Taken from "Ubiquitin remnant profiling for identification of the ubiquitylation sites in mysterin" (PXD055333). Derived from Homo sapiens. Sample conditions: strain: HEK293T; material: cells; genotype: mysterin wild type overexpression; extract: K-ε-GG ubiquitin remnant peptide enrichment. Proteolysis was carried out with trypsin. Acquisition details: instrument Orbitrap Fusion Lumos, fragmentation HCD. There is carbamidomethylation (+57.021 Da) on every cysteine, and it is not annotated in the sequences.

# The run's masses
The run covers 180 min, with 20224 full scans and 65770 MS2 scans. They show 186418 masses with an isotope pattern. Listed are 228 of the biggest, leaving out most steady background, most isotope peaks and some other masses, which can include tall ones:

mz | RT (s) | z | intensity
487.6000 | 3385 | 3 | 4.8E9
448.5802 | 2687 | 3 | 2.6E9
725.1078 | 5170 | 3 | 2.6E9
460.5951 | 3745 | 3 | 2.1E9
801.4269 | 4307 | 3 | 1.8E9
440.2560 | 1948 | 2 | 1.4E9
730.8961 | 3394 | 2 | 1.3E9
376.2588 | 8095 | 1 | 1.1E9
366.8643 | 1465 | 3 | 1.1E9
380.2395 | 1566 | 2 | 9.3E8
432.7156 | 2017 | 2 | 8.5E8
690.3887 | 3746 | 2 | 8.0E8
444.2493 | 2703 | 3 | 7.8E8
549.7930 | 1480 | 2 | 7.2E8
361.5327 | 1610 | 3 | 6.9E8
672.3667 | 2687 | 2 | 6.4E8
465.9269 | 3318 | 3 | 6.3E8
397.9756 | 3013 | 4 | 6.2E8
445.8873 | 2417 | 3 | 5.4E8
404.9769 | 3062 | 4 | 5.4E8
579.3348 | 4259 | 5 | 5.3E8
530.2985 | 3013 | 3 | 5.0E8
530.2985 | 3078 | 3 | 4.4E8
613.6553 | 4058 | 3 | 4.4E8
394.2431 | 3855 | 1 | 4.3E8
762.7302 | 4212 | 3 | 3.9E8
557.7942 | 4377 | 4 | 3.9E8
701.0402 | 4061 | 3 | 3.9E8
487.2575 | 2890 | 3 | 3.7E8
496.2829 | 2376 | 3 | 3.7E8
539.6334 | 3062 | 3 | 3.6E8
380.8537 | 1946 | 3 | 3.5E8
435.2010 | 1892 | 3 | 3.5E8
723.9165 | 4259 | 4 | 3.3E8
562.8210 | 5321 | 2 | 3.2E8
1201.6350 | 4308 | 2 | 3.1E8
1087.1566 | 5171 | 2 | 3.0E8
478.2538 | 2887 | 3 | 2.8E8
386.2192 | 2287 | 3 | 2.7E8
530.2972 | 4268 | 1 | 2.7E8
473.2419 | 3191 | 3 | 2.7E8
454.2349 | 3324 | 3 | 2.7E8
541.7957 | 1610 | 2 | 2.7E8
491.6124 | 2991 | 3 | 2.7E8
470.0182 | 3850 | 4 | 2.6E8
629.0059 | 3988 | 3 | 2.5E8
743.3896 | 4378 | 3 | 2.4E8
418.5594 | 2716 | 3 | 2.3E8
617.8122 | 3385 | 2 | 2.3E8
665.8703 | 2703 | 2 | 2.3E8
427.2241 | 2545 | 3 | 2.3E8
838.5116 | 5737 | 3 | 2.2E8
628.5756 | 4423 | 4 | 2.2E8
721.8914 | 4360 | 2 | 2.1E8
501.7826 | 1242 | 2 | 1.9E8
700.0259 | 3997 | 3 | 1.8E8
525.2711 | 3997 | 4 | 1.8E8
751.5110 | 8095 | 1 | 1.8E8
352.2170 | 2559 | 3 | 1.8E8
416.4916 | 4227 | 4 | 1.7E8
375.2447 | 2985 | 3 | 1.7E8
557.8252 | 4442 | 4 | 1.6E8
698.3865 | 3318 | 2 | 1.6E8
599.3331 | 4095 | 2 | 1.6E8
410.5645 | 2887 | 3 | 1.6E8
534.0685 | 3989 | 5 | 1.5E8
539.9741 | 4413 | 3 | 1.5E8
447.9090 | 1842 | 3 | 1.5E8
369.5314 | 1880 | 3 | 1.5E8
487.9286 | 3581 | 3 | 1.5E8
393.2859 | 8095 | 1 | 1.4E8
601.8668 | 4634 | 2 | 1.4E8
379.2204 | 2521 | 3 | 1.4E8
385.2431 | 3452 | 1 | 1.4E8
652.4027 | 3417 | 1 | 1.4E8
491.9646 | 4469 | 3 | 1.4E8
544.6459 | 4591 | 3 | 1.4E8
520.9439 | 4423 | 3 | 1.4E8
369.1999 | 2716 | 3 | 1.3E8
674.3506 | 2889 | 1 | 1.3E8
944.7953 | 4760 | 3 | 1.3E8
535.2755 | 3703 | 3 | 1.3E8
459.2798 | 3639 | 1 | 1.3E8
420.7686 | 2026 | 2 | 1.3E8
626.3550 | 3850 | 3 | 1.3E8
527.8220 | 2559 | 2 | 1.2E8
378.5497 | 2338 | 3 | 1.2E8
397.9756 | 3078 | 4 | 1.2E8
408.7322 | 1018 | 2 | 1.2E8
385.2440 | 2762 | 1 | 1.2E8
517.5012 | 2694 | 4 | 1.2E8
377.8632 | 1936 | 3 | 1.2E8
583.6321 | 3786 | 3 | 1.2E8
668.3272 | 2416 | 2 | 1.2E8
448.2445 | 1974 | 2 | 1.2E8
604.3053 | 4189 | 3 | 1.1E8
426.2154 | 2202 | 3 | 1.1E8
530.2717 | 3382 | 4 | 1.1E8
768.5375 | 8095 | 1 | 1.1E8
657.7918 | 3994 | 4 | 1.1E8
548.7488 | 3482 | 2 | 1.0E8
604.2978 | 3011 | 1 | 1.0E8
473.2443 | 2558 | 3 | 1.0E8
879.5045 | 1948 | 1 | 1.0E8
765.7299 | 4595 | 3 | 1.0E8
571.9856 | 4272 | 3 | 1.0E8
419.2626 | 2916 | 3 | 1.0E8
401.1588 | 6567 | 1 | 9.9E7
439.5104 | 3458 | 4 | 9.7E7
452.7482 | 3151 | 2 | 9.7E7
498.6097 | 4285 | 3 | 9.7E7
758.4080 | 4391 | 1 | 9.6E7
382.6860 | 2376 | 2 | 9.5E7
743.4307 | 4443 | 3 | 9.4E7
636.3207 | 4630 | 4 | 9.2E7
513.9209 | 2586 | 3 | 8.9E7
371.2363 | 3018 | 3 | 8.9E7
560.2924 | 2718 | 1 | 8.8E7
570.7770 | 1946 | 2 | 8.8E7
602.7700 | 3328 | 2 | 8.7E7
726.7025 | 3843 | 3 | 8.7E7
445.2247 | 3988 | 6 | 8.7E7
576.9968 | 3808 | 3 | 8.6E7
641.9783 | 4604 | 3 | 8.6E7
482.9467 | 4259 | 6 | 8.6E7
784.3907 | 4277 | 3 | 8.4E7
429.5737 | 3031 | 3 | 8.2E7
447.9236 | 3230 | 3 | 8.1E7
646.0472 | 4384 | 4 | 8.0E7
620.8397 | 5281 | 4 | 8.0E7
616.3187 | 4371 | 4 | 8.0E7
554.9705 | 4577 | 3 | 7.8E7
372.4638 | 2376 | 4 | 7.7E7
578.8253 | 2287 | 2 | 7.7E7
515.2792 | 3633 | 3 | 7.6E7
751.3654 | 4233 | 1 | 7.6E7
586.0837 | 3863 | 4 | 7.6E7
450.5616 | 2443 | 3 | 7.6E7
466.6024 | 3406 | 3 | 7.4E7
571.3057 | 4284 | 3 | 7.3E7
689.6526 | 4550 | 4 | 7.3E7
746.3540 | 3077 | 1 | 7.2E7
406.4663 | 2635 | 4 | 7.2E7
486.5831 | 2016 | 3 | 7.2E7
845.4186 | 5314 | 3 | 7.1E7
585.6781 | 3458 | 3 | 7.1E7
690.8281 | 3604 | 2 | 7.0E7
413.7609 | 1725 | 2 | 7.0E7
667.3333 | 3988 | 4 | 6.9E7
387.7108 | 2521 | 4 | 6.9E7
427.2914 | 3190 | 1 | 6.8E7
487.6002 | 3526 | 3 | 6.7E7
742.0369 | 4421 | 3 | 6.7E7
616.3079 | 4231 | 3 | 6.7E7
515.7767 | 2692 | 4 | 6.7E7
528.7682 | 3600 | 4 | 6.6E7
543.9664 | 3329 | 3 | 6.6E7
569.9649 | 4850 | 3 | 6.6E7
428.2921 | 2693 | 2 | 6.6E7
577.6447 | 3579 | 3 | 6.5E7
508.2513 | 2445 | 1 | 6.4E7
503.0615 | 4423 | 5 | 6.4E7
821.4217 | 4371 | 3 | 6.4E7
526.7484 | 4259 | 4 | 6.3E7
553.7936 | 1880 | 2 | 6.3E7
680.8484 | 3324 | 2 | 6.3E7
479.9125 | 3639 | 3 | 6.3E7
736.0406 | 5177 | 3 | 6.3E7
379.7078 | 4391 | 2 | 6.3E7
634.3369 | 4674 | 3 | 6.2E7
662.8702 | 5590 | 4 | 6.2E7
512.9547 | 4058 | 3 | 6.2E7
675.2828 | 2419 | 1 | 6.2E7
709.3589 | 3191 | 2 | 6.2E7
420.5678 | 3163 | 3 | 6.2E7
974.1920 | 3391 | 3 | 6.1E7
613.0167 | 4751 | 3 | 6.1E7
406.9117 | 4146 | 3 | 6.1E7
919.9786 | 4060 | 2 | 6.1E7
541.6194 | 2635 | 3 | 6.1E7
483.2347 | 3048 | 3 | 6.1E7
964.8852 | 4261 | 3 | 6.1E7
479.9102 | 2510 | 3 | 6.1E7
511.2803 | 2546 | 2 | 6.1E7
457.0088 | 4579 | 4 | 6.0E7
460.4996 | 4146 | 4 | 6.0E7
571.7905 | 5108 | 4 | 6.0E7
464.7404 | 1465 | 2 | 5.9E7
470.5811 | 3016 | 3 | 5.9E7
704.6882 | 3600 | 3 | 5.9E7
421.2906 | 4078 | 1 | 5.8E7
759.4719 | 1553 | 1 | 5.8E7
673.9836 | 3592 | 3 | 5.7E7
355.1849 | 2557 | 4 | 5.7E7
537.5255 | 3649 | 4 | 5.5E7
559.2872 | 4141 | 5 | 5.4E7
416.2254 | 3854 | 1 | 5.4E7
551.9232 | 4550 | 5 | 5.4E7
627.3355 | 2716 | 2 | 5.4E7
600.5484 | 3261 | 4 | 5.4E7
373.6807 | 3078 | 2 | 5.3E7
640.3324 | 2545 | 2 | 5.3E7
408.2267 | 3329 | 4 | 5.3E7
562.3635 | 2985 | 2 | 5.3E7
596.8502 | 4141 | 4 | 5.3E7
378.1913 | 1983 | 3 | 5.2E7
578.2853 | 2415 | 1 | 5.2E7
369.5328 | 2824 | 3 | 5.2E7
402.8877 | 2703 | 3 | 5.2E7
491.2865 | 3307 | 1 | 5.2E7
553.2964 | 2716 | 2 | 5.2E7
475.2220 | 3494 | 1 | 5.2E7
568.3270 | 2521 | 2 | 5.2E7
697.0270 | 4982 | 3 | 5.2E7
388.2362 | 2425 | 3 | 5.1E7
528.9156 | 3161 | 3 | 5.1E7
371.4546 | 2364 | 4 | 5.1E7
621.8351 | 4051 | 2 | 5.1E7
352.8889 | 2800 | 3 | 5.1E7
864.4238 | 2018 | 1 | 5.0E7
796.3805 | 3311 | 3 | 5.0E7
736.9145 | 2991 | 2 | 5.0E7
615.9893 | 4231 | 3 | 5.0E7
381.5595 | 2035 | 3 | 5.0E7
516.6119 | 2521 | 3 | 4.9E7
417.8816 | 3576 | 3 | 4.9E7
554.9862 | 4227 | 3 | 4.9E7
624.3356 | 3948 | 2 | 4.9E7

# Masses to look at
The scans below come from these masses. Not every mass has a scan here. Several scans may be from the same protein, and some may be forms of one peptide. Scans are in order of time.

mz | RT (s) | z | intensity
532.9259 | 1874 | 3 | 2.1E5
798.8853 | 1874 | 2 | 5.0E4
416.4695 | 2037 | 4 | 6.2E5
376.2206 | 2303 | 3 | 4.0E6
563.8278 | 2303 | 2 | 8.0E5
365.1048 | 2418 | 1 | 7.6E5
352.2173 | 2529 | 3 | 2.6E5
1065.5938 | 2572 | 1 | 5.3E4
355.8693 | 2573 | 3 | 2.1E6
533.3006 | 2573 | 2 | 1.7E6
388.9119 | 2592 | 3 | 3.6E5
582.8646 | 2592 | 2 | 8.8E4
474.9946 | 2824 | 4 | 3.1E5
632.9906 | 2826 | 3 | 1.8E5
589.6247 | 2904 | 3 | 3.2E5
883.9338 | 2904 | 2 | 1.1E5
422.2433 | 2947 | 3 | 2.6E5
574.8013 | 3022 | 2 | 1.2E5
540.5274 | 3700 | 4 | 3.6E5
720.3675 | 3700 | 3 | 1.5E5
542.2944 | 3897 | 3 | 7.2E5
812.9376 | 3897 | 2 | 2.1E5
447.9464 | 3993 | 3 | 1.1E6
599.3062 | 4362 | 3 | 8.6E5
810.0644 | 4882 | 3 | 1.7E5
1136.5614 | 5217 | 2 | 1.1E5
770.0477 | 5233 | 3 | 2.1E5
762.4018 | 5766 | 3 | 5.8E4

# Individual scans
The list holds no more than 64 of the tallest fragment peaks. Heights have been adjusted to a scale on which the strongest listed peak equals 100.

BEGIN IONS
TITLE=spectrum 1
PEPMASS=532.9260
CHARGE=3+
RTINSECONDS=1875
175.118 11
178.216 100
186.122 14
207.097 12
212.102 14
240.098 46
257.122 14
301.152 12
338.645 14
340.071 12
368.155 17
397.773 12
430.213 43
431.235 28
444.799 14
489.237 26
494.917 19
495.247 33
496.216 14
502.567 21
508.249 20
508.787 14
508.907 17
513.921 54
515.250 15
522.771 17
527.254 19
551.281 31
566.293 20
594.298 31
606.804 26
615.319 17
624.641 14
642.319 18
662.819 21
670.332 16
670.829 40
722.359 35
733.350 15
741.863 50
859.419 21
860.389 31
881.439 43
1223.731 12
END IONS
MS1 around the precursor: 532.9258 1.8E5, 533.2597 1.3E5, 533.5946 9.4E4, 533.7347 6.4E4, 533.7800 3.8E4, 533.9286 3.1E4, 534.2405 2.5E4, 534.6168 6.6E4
Possible peptides:
- (-17.03)-QQQQK(+114.04)HQYQQR: 0.99
Fragment annotation: 175.12 [y1], 212.10 [a2], 240.10 [b2], 368.16 [b3], 430.21 [y6 2+], 431.24 [y3], 496.22 [b4], 527.25 [precursor-NH3 3+], 551.28 [y7 2+], 594.30 [y4], 606.80 [y8-NH3 2+], 615.32 [y8 2+], 670.83 [y9-NH3 2+], 722.36 [y5], 859.42 [y6]

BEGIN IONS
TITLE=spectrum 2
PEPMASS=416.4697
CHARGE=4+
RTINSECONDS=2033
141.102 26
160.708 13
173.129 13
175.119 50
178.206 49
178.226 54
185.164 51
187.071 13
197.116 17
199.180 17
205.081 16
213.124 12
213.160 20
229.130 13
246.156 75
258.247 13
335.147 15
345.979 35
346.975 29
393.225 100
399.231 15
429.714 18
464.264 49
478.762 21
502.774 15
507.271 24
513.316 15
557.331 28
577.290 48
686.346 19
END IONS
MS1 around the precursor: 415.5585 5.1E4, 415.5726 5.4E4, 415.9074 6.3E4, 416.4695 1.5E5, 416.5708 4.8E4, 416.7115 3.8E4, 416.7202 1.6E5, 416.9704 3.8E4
Possible peptides:
- REVKK(+114.04)EEGEAFAR: 0.80
- REVK(+114.04)KEEGEAFAR: 0.15
Same sequence; the site is what is uncertain.
Fragment annotation (best match): 175.12 [y1], 197.12 [y3 2+], 229.13 [y2-NH3], 246.16 [y2], 393.23 [y3], 464.26 [y4], 507.27 [b7 2+], 513.32 [b4]

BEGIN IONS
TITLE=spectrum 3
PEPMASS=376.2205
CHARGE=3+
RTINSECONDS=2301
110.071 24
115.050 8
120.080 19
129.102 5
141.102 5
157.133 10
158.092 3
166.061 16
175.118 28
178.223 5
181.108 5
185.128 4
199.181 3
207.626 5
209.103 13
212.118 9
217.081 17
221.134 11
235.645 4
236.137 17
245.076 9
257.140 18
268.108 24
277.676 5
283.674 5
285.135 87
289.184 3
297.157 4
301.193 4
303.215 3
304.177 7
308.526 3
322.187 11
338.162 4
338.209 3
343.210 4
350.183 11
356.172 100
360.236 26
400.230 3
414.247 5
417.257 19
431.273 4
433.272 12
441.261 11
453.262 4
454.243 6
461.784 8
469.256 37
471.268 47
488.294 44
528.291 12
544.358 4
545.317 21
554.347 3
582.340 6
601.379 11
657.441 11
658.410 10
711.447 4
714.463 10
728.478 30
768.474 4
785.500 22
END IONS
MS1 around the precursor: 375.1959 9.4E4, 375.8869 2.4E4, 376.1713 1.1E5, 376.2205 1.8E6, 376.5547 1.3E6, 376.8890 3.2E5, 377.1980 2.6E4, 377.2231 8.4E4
Possible peptides:
- FHALIQK(+114.04)R: 0.99
Fragment annotation: 110.07 [H immonium], 120.08 [F immonium], 157.13 [int(AL-CO)], 158.09 [y1-NH3], 175.12 [y1], 181.11 [int(HA-CO)], 185.13 [int(AL)], 209.10 [int(HA)], 257.14 [a2], 285.14 [b2], 322.19 [int(HAL)], 338.16 [b3-H2O], 356.17 [b3], 400.23 [y2-NH3], 417.26 [y2], 441.26 [a4], 469.26 [b4], 528.29 [y3-NH3], 545.32 [y3], 554.35 [a5], 582.34 [b5]

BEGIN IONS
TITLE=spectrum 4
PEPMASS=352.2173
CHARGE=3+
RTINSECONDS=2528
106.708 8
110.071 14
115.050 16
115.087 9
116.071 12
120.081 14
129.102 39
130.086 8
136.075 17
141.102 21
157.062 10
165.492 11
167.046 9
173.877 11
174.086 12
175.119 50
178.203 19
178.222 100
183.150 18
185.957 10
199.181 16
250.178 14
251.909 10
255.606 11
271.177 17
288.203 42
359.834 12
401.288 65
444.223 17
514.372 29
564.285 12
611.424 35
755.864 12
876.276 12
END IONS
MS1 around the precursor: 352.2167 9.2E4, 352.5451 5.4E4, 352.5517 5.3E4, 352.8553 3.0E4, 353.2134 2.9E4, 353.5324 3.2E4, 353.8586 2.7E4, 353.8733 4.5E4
Possible peptides:
- SNK(+114.04)PIILR: 0.99
Fragment annotation: 174.09 [a2], 175.12 [y1], 271.18 [y2-NH3], 288.20 [y2], 401.29 [y3], 444.22 [b3], 514.37 [y4], 611.42 [y5]

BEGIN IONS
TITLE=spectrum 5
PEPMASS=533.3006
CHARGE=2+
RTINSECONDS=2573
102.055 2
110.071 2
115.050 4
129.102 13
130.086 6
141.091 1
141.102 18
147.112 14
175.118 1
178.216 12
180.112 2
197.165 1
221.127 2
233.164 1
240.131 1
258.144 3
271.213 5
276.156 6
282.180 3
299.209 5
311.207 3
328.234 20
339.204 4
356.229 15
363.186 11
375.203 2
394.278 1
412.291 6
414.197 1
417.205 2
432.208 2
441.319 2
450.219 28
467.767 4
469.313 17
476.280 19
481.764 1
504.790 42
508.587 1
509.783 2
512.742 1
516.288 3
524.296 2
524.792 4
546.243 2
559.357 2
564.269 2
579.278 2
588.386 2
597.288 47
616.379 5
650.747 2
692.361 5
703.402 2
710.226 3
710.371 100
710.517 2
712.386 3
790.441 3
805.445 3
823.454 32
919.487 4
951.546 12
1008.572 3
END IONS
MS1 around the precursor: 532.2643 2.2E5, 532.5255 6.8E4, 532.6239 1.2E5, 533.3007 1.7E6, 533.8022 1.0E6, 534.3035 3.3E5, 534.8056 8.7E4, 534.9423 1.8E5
Possible peptides:
- K(+114.04)LLFSSEK: 0.99
Fragment annotation: 102.06 [E immonium], 129.10 [y1-H2O], 130.09 [y1-NH3], 147.11 [y1], 258.14 [y2-H2O], 276.16 [y2], 328.23 [a2], 339.20 [b2-NH3], 356.23 [b2], 363.19 [y3], 432.21 [y4-H2O], 441.32 [a3], 450.22 [y4], 469.31 [b3], 524.30 [precursor-H2O 2+], 524.79 [precursor-NH3 2+], 579.28 [y5-H2O], 588.39 [a4], 597.29 [y5], 616.38 [b4], 692.36 [y6-H2O], 710.37 [y6], 790.44 [b6], 805.45 [y7-H2O], 823.45 [y7], 919.49 [b7]

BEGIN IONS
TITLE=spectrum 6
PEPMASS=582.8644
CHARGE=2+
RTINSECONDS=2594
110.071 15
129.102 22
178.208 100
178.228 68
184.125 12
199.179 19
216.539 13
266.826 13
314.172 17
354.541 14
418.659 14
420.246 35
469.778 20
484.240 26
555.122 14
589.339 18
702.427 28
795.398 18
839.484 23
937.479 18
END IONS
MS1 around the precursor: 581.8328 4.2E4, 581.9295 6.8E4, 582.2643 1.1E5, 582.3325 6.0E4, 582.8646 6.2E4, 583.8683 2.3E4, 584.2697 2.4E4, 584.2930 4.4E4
Possible peptides:
- LLVHLK(+114.04)ATR: 0.99
Fragment annotation: 110.07 [H immonium], 199.18 [a2], 420.25 [y6 2+], 469.78 [y7 2+], 589.34 [y4], 702.43 [y5], 839.48 [y6]

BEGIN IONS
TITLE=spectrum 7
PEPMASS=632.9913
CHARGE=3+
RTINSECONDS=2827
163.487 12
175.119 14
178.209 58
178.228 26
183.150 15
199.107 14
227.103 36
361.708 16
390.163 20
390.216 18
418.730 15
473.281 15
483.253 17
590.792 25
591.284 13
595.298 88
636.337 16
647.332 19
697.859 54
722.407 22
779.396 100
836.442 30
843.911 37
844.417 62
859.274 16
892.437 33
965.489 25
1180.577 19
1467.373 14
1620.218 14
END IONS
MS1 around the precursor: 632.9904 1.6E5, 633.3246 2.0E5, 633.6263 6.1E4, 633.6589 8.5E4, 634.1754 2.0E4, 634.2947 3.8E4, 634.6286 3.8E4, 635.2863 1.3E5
Possible peptides:
- LPEYTLSQEGGPAHK(+114.04)R: 0.99
Fragment annotation: 175.12 [y1], 183.15 [a2], 199.11 [int(PE-CO)], 227.10 [int(PE)], 361.71 [y5 2+], 390.16 [int(PEY)], 390.22 [y6 2+], 418.73 [y7 2+], 483.25 [y8 2+], 590.79 [y10 2+], 595.30 [y15 3+], 647.33 [y11 2+], 697.86 [y12 2+], 722.41 [y5], 779.40 [y13 2+], 836.44 [y7], 843.91 [y14 2+], 844.42 [y14 2+ isotope], 892.44 [y15 2+], 965.49 [y8], 1180.58 [y10]

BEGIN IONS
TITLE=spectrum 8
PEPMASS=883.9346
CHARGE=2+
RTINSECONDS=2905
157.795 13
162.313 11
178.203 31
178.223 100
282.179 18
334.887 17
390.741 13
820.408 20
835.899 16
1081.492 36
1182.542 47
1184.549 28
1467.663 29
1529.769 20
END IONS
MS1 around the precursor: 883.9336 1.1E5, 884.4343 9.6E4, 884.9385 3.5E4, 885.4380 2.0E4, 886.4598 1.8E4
Possible peptides:
- VTVGDITCTGEGTSK(+114.04)K: 0.85
- VTVGDITCTGEGTSKK(+114.04): 0.05
Same sequence; the site is what is uncertain.
Fragment annotation (best match): 282.18 [b3-H2O], 820.41 [y7], 1081.49 [y9], 1182.54 [y10], 1467.66 [y13]

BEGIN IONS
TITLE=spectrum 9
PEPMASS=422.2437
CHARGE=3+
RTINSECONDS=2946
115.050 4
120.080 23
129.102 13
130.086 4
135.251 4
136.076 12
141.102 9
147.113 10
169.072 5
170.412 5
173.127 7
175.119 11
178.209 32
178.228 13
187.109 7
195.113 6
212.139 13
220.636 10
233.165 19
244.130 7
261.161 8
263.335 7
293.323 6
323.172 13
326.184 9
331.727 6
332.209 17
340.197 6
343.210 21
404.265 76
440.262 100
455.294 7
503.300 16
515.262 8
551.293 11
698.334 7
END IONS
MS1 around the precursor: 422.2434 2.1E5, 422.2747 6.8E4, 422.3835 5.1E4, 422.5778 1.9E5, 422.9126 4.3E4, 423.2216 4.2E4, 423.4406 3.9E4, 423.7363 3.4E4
Possible peptides:
- LFK(+114.04)PPQPPAR: 0.99
Fragment annotation: 120.08 [F immonium], 175.12 [y1], 195.11 [int(PP)], 220.64 [y4 2+], 233.17 [a2], 261.16 [b2], 323.17 [int(PPQ)], 326.18 [y3-NH3], 340.20 [b5-H2O 2+], 343.21 [y3], 440.26 [y4], 503.30 [b3], 551.29 [y5-NH3]

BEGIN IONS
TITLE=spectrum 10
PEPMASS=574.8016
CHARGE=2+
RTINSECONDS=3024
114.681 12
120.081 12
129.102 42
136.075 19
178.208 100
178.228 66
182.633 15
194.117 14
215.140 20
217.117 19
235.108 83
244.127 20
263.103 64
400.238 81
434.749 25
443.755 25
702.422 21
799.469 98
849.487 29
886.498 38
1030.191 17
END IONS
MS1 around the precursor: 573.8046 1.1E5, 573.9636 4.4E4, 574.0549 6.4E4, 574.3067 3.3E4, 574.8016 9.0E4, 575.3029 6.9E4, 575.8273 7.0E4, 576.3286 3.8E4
Possible peptides:
- DFSPEALK(+114.04)K: 0.80
- DFSPEALKK(+114.04): 0.10
Same sequence; the site is what is uncertain.
Fragment annotation (best match): 120.08 [F immonium], 129.10 [y1-H2O], 235.11 [a2], 263.10 [b2], 400.24 [y6 2+], 434.75 [y7-H2O 2+], 443.76 [y7 2+], 702.42 [y5], 799.47 [y6], 886.50 [y7]

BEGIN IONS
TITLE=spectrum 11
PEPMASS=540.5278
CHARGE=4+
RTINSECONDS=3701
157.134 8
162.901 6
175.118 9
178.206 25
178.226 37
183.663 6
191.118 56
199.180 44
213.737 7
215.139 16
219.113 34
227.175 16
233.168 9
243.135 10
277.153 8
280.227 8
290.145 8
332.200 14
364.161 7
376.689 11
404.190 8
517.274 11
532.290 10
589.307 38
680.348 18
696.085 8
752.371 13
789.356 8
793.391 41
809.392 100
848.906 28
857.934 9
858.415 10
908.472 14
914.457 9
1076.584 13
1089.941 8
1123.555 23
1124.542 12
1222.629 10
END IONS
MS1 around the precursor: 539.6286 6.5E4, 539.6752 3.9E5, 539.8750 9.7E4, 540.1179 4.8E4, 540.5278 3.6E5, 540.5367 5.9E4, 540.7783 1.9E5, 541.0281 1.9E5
Possible peptides:
- AFLIEPEHVNTVGYGK(+114.04)DR: 0.99
Fragment annotation: 175.12 [y1], 191.12 [a2], 199.18 [int(LI-CO)], 215.14 [int(IE-CO)], 219.11 [b2], 227.18 [int(LI)], 243.14 [int(IE)], 290.15 [y2], 332.20 [b3], 364.16 [int(PEH)], 376.69 [y5 2+], 532.29 [y3], 589.31 [y4], 680.35 [y11 2+], 752.37 [y5], 793.39 [y13 2+], 809.39 [y6], 848.91 [y14-H2O 2+], 908.47 [y7], 914.46 [y15 2+], 1123.56 [y9], 1222.63 [y10]

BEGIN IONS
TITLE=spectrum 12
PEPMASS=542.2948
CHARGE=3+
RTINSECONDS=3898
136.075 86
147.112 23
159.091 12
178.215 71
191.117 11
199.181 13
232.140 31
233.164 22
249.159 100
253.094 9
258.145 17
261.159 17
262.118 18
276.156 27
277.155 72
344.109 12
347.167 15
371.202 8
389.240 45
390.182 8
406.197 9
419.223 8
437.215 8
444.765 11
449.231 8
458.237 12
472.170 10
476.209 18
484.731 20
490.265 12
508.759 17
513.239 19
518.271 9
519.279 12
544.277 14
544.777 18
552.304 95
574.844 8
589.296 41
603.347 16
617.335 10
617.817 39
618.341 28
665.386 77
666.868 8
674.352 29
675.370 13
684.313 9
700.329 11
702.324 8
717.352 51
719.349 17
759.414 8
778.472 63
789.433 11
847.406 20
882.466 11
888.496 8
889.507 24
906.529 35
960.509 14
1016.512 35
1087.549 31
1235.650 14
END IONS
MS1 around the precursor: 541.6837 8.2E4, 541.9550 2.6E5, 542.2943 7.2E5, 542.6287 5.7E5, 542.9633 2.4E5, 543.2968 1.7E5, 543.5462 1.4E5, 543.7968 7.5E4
Possible peptides:
- GAFNSK(+114.04)QLLYLEK: 0.99
Fragment annotation: 136.08 [Y immonium], 147.11 [y1], 258.15 [y2-H2O], 276.16 [y2], 389.24 [y3], 390.18 [b4], 406.20 [int(YLE)], 444.77 [y7-H2O 2+], 458.24 [int(SK(+114.04)Q)], 519.28 [int(LYLE)], 552.30 [y4], 665.39 [y5], 666.87 [y10-NH3 2+], 675.37 [b11 2+], 702.32 [b6-NH3], 719.35 [b6], 778.47 [y6], 847.41 [b7], 889.51 [y7-NH3], 906.53 [y7]

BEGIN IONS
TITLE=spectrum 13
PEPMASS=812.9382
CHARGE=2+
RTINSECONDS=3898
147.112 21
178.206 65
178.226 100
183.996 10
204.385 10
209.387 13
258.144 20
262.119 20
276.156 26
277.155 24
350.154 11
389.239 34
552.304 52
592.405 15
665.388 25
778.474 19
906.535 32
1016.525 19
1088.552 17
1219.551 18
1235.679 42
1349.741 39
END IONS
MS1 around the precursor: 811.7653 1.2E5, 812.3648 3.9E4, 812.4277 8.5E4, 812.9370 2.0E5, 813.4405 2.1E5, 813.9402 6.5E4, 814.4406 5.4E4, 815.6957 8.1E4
Same neutral mass as scan 12, in a different charge state and at about the same time. Shared peaks include scan 12's y1, y2, y3, y4, y5, y6 and y7.
Possible peptides:
- GAFNSK(+114.04)QLLYLEK: 0.99
Fragment annotation: 147.11 [y1], 258.14 [y2-H2O], 262.12 [int(FN)], 276.16 [y2], 277.16 [int(LY)], 389.24 [y3], 552.30 [y4], 665.39 [y5], 778.47 [y6], 906.54 [y7], 1235.68 [y9], 1349.74 [b11]

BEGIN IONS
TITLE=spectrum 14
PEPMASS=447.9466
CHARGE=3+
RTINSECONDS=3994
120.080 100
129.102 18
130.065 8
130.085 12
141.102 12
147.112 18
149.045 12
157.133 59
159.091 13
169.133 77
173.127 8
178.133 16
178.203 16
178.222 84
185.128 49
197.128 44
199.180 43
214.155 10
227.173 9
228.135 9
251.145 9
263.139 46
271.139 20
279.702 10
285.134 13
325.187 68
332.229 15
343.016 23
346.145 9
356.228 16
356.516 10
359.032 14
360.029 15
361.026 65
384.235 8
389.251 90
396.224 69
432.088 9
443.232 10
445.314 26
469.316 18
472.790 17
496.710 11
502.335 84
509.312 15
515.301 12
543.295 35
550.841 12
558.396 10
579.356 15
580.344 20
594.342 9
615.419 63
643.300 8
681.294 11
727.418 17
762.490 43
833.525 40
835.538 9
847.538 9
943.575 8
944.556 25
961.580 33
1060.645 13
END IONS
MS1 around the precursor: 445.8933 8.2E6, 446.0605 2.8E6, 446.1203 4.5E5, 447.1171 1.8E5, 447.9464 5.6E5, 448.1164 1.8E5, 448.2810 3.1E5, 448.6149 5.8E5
Possible peptides:
- IAPVQAFLLK(+114.04)K: 0.99
Fragment annotation: 120.08 [F immonium], 129.10 [y1-H2O], 130.09 [y1-NH3], 147.11 [y1], 157.13 [a2], 169.13 [int(PV-CO)], 185.13 [b2], 197.13 [int(PV)], 228.14 [int(VQ)], 325.19 [int(PVQ)], 356.23 [int(LK(+114.04))], 389.25 [y2], 396.22 [int(APVQ)], 469.32 [int(LLK(+114.04))], 472.79 [y7-NH3 2+], 502.34 [y3], 509.31 [b5], 543.30 [int(PVQAF)], 579.36 [y9 2+], 580.34 [b6], 615.42 [y4], 727.42 [b7], 762.49 [y5], 833.53 [y6], 944.56 [y7-NH3], 961.58 [y7], 1060.65 [y8]

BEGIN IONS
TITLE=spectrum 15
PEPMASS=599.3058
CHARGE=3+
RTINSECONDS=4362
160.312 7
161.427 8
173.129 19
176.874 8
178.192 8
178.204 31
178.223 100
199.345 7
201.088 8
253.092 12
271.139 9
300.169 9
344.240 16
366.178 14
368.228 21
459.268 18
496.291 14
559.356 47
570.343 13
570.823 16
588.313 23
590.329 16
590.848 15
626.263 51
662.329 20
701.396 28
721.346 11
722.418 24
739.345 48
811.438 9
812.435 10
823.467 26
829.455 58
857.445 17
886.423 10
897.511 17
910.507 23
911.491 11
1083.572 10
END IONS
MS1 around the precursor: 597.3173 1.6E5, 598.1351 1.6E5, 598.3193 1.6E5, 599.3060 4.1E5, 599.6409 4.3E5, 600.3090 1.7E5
Possible peptides:
- DHIMEIFSTYGK(+114.04)IK: 0.85
- DHIMEIFSTYGKIK(+114.04): 0.15
Same sequence; the site is what is uncertain.
Fragment annotation (best match): 253.09 [b2], 366.18 [b3], 559.36 [y4], 626.26 [b5], 721.35 [b6-H2O], 722.42 [y5], 739.35 [b6], 823.47 [y6], 886.42 [b7], 910.51 [y7]

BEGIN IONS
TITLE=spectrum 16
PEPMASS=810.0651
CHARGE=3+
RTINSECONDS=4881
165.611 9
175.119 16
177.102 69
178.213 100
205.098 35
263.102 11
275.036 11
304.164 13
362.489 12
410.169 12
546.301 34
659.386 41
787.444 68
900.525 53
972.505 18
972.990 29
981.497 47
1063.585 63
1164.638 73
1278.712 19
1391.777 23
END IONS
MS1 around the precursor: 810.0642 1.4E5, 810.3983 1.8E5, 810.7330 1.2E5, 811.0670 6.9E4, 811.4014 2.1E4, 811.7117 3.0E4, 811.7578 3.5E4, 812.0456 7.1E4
Possible peptides:
- GFFDPNTEENLTYLQLK(+114.04)ER: 0.99
Fragment annotation: 175.12 [y1], 177.10 [a2], 205.10 [b2], 263.10 [int(FD)], 304.16 [y2], 410.17 [int(FFD)], 546.30 [y3], 659.39 [y4], 787.44 [y5], 900.53 [y6], 972.51 [y15-H2O 2+], 972.99 [y15-NH3 2+], 981.50 [y15 2+], 1063.59 [y7], 1164.64 [y8], 1391.78 [y10]

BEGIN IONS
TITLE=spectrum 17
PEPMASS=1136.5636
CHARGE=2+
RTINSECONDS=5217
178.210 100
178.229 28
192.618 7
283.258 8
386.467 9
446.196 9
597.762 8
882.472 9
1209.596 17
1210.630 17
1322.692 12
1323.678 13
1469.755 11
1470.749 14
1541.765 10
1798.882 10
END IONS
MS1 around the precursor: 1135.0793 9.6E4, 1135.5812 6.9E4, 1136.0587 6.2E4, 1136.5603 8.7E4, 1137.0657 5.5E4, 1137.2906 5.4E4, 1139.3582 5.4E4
Possible peptides:
- TASNVEEAFINTAK(+114.04)EIYEK with an M+1 precursor: 0.55
Fragment annotation: 1209.60 [y9], 1322.69 [y10], 1469.76 [y11], 1470.75 [y11 isotope], 1798.88 [y14]

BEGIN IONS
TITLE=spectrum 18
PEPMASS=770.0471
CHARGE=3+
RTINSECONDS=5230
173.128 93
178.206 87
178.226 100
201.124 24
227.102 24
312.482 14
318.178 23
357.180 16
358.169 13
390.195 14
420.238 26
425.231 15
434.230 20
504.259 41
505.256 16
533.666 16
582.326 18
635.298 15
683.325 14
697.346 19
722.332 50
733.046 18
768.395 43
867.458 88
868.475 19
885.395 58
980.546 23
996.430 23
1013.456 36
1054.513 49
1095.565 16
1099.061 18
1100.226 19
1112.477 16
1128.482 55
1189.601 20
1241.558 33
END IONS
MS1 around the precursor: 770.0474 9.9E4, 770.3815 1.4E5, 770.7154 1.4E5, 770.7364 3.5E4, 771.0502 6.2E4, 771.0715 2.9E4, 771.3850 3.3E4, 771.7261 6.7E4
Possible peptides:
- SLPELK(+114.04)DAVLDQYSMWGNK: 0.99
Fragment annotation: 173.13 [a2], 201.12 [b2], 227.10 [int(PE)], 318.18 [y3], 357.18 [int(LDQ)], 504.26 [y4], 582.33 [b10-NH3 2+], 635.30 [y5], 722.33 [y6], 768.40 [int(PELK(+114.04)DA)], 885.40 [y7], 996.43 [y8-NH3], 1013.46 [y8], 1054.51 [y17 2+], 1128.48 [y9], 1241.56 [y10]

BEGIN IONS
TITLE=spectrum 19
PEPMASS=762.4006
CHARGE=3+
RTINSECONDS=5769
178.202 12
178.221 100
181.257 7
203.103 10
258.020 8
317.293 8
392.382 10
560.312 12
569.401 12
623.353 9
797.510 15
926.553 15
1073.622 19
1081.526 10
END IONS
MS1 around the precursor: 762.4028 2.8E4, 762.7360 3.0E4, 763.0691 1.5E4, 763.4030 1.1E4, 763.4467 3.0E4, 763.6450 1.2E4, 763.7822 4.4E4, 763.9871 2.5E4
Possible peptides:
- K(+114.04)ANITFEYMFEEVPIVIK: 0.90
Fragment annotation: 569.40 [y5], 797.51 [y7], 926.55 [y8], 1073.62 [y9], 1081.53 [b8]

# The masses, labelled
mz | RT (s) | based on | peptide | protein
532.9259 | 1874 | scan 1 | (-17.03)-QQQQK(+114.04)HQYQQR | EIF3H
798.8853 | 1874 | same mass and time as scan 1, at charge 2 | (-17.03)-QQQQK(+114.04)HQYQQR | EIF3H
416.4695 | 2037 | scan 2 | REVKK(+114.04)EEGEAFAR (site uncertain) | RAB2A
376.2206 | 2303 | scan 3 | FHALIQK(+114.04)R | MINDY3
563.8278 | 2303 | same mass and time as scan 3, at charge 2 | FHALIQK(+114.04)R | MINDY3
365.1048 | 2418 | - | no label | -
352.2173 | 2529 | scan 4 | SNK(+114.04)PIILR | DSP
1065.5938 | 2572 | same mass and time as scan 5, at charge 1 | K(+114.04)LLFSSEK | MINDY3
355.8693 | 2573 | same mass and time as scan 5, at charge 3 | K(+114.04)LLFSSEK | MINDY3
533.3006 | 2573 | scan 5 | K(+114.04)LLFSSEK | MINDY3
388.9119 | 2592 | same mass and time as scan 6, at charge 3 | LLVHLK(+114.04)ATR | SF3B2
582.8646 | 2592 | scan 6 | LLVHLK(+114.04)ATR | SF3B2
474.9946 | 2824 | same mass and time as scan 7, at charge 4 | LPEYTLSQEGGPAHK(+114.04)R | PRKRA
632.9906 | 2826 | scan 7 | LPEYTLSQEGGPAHK(+114.04)R | PRKRA
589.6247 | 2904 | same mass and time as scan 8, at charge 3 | VTVGDITCTGEGTSK(+114.04)K (site uncertain) | PRKRA
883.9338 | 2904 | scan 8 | VTVGDITCTGEGTSK(+114.04)K (site uncertain) | PRKRA
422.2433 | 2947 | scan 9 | LFK(+114.04)PPQPPAR | EIF3H
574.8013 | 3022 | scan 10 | DFSPEALK(+114.04)K (site uncertain) | EIF3H
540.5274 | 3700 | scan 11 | AFLIEPEHVNTVGYGK(+114.04)DR | VCPIP1
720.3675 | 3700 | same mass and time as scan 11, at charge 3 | AFLIEPEHVNTVGYGK(+114.04)DR | VCPIP1
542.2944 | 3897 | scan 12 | GAFNSK(+114.04)QLLYLEK | PTP4A1 (or a close relative)
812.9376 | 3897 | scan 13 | GAFNSK(+114.04)QLLYLEK | PTP4A1 (or a close relative)
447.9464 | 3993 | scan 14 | IAPVQAFLLK(+114.04)K | MINDY3
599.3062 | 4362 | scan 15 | DHIMEIFSTYGK(+114.04)IK (site uncertain) | RNPS1
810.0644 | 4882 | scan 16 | GFFDPNTEENLTYLQLK(+114.04)ER | DSP
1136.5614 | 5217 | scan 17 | TASNVEEAFINTAK(+114.04)EIYEK with an M+1 precursor (uncertain) | RAB2A, if the peptide is right
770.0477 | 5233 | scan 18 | SLPELK(+114.04)DAVLDQYSMWGNK | MINDY3
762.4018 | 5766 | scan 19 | K(+114.04)ANITFEYMFEEVPIVIK | EIF3H

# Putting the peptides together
- Scans 1, 9, 10 and 19: 4 peptides of Eukaryotic translation initiation factor 3 subunit H (EIF3H, O15372). These scans cover residues 181-206, 270-280 and 304-313 of its 352 residues.
- Scans 3, 5, 14 and 18: 4 peptides of Ubiquitin carboxyl-terminal hydrolase MINDY-3 (MINDY3, Q9H8M7). These scans cover residues 54-71, 149-156 and 160-178 of its 445 residues.
- Scans 4 and 16: 2 peptides of Desmoplakin (DSP, P15924). These scans cover residues 457-464 and 2414-2432 of its 2871 residues.
- Scans 7 and 8: 2 peptides of Interferon-inducible double-stranded RNA-dependent protein kinase activator A (PRKRA, O75569). These scans cover residues 70-85 and 142-157 of its 313 residues.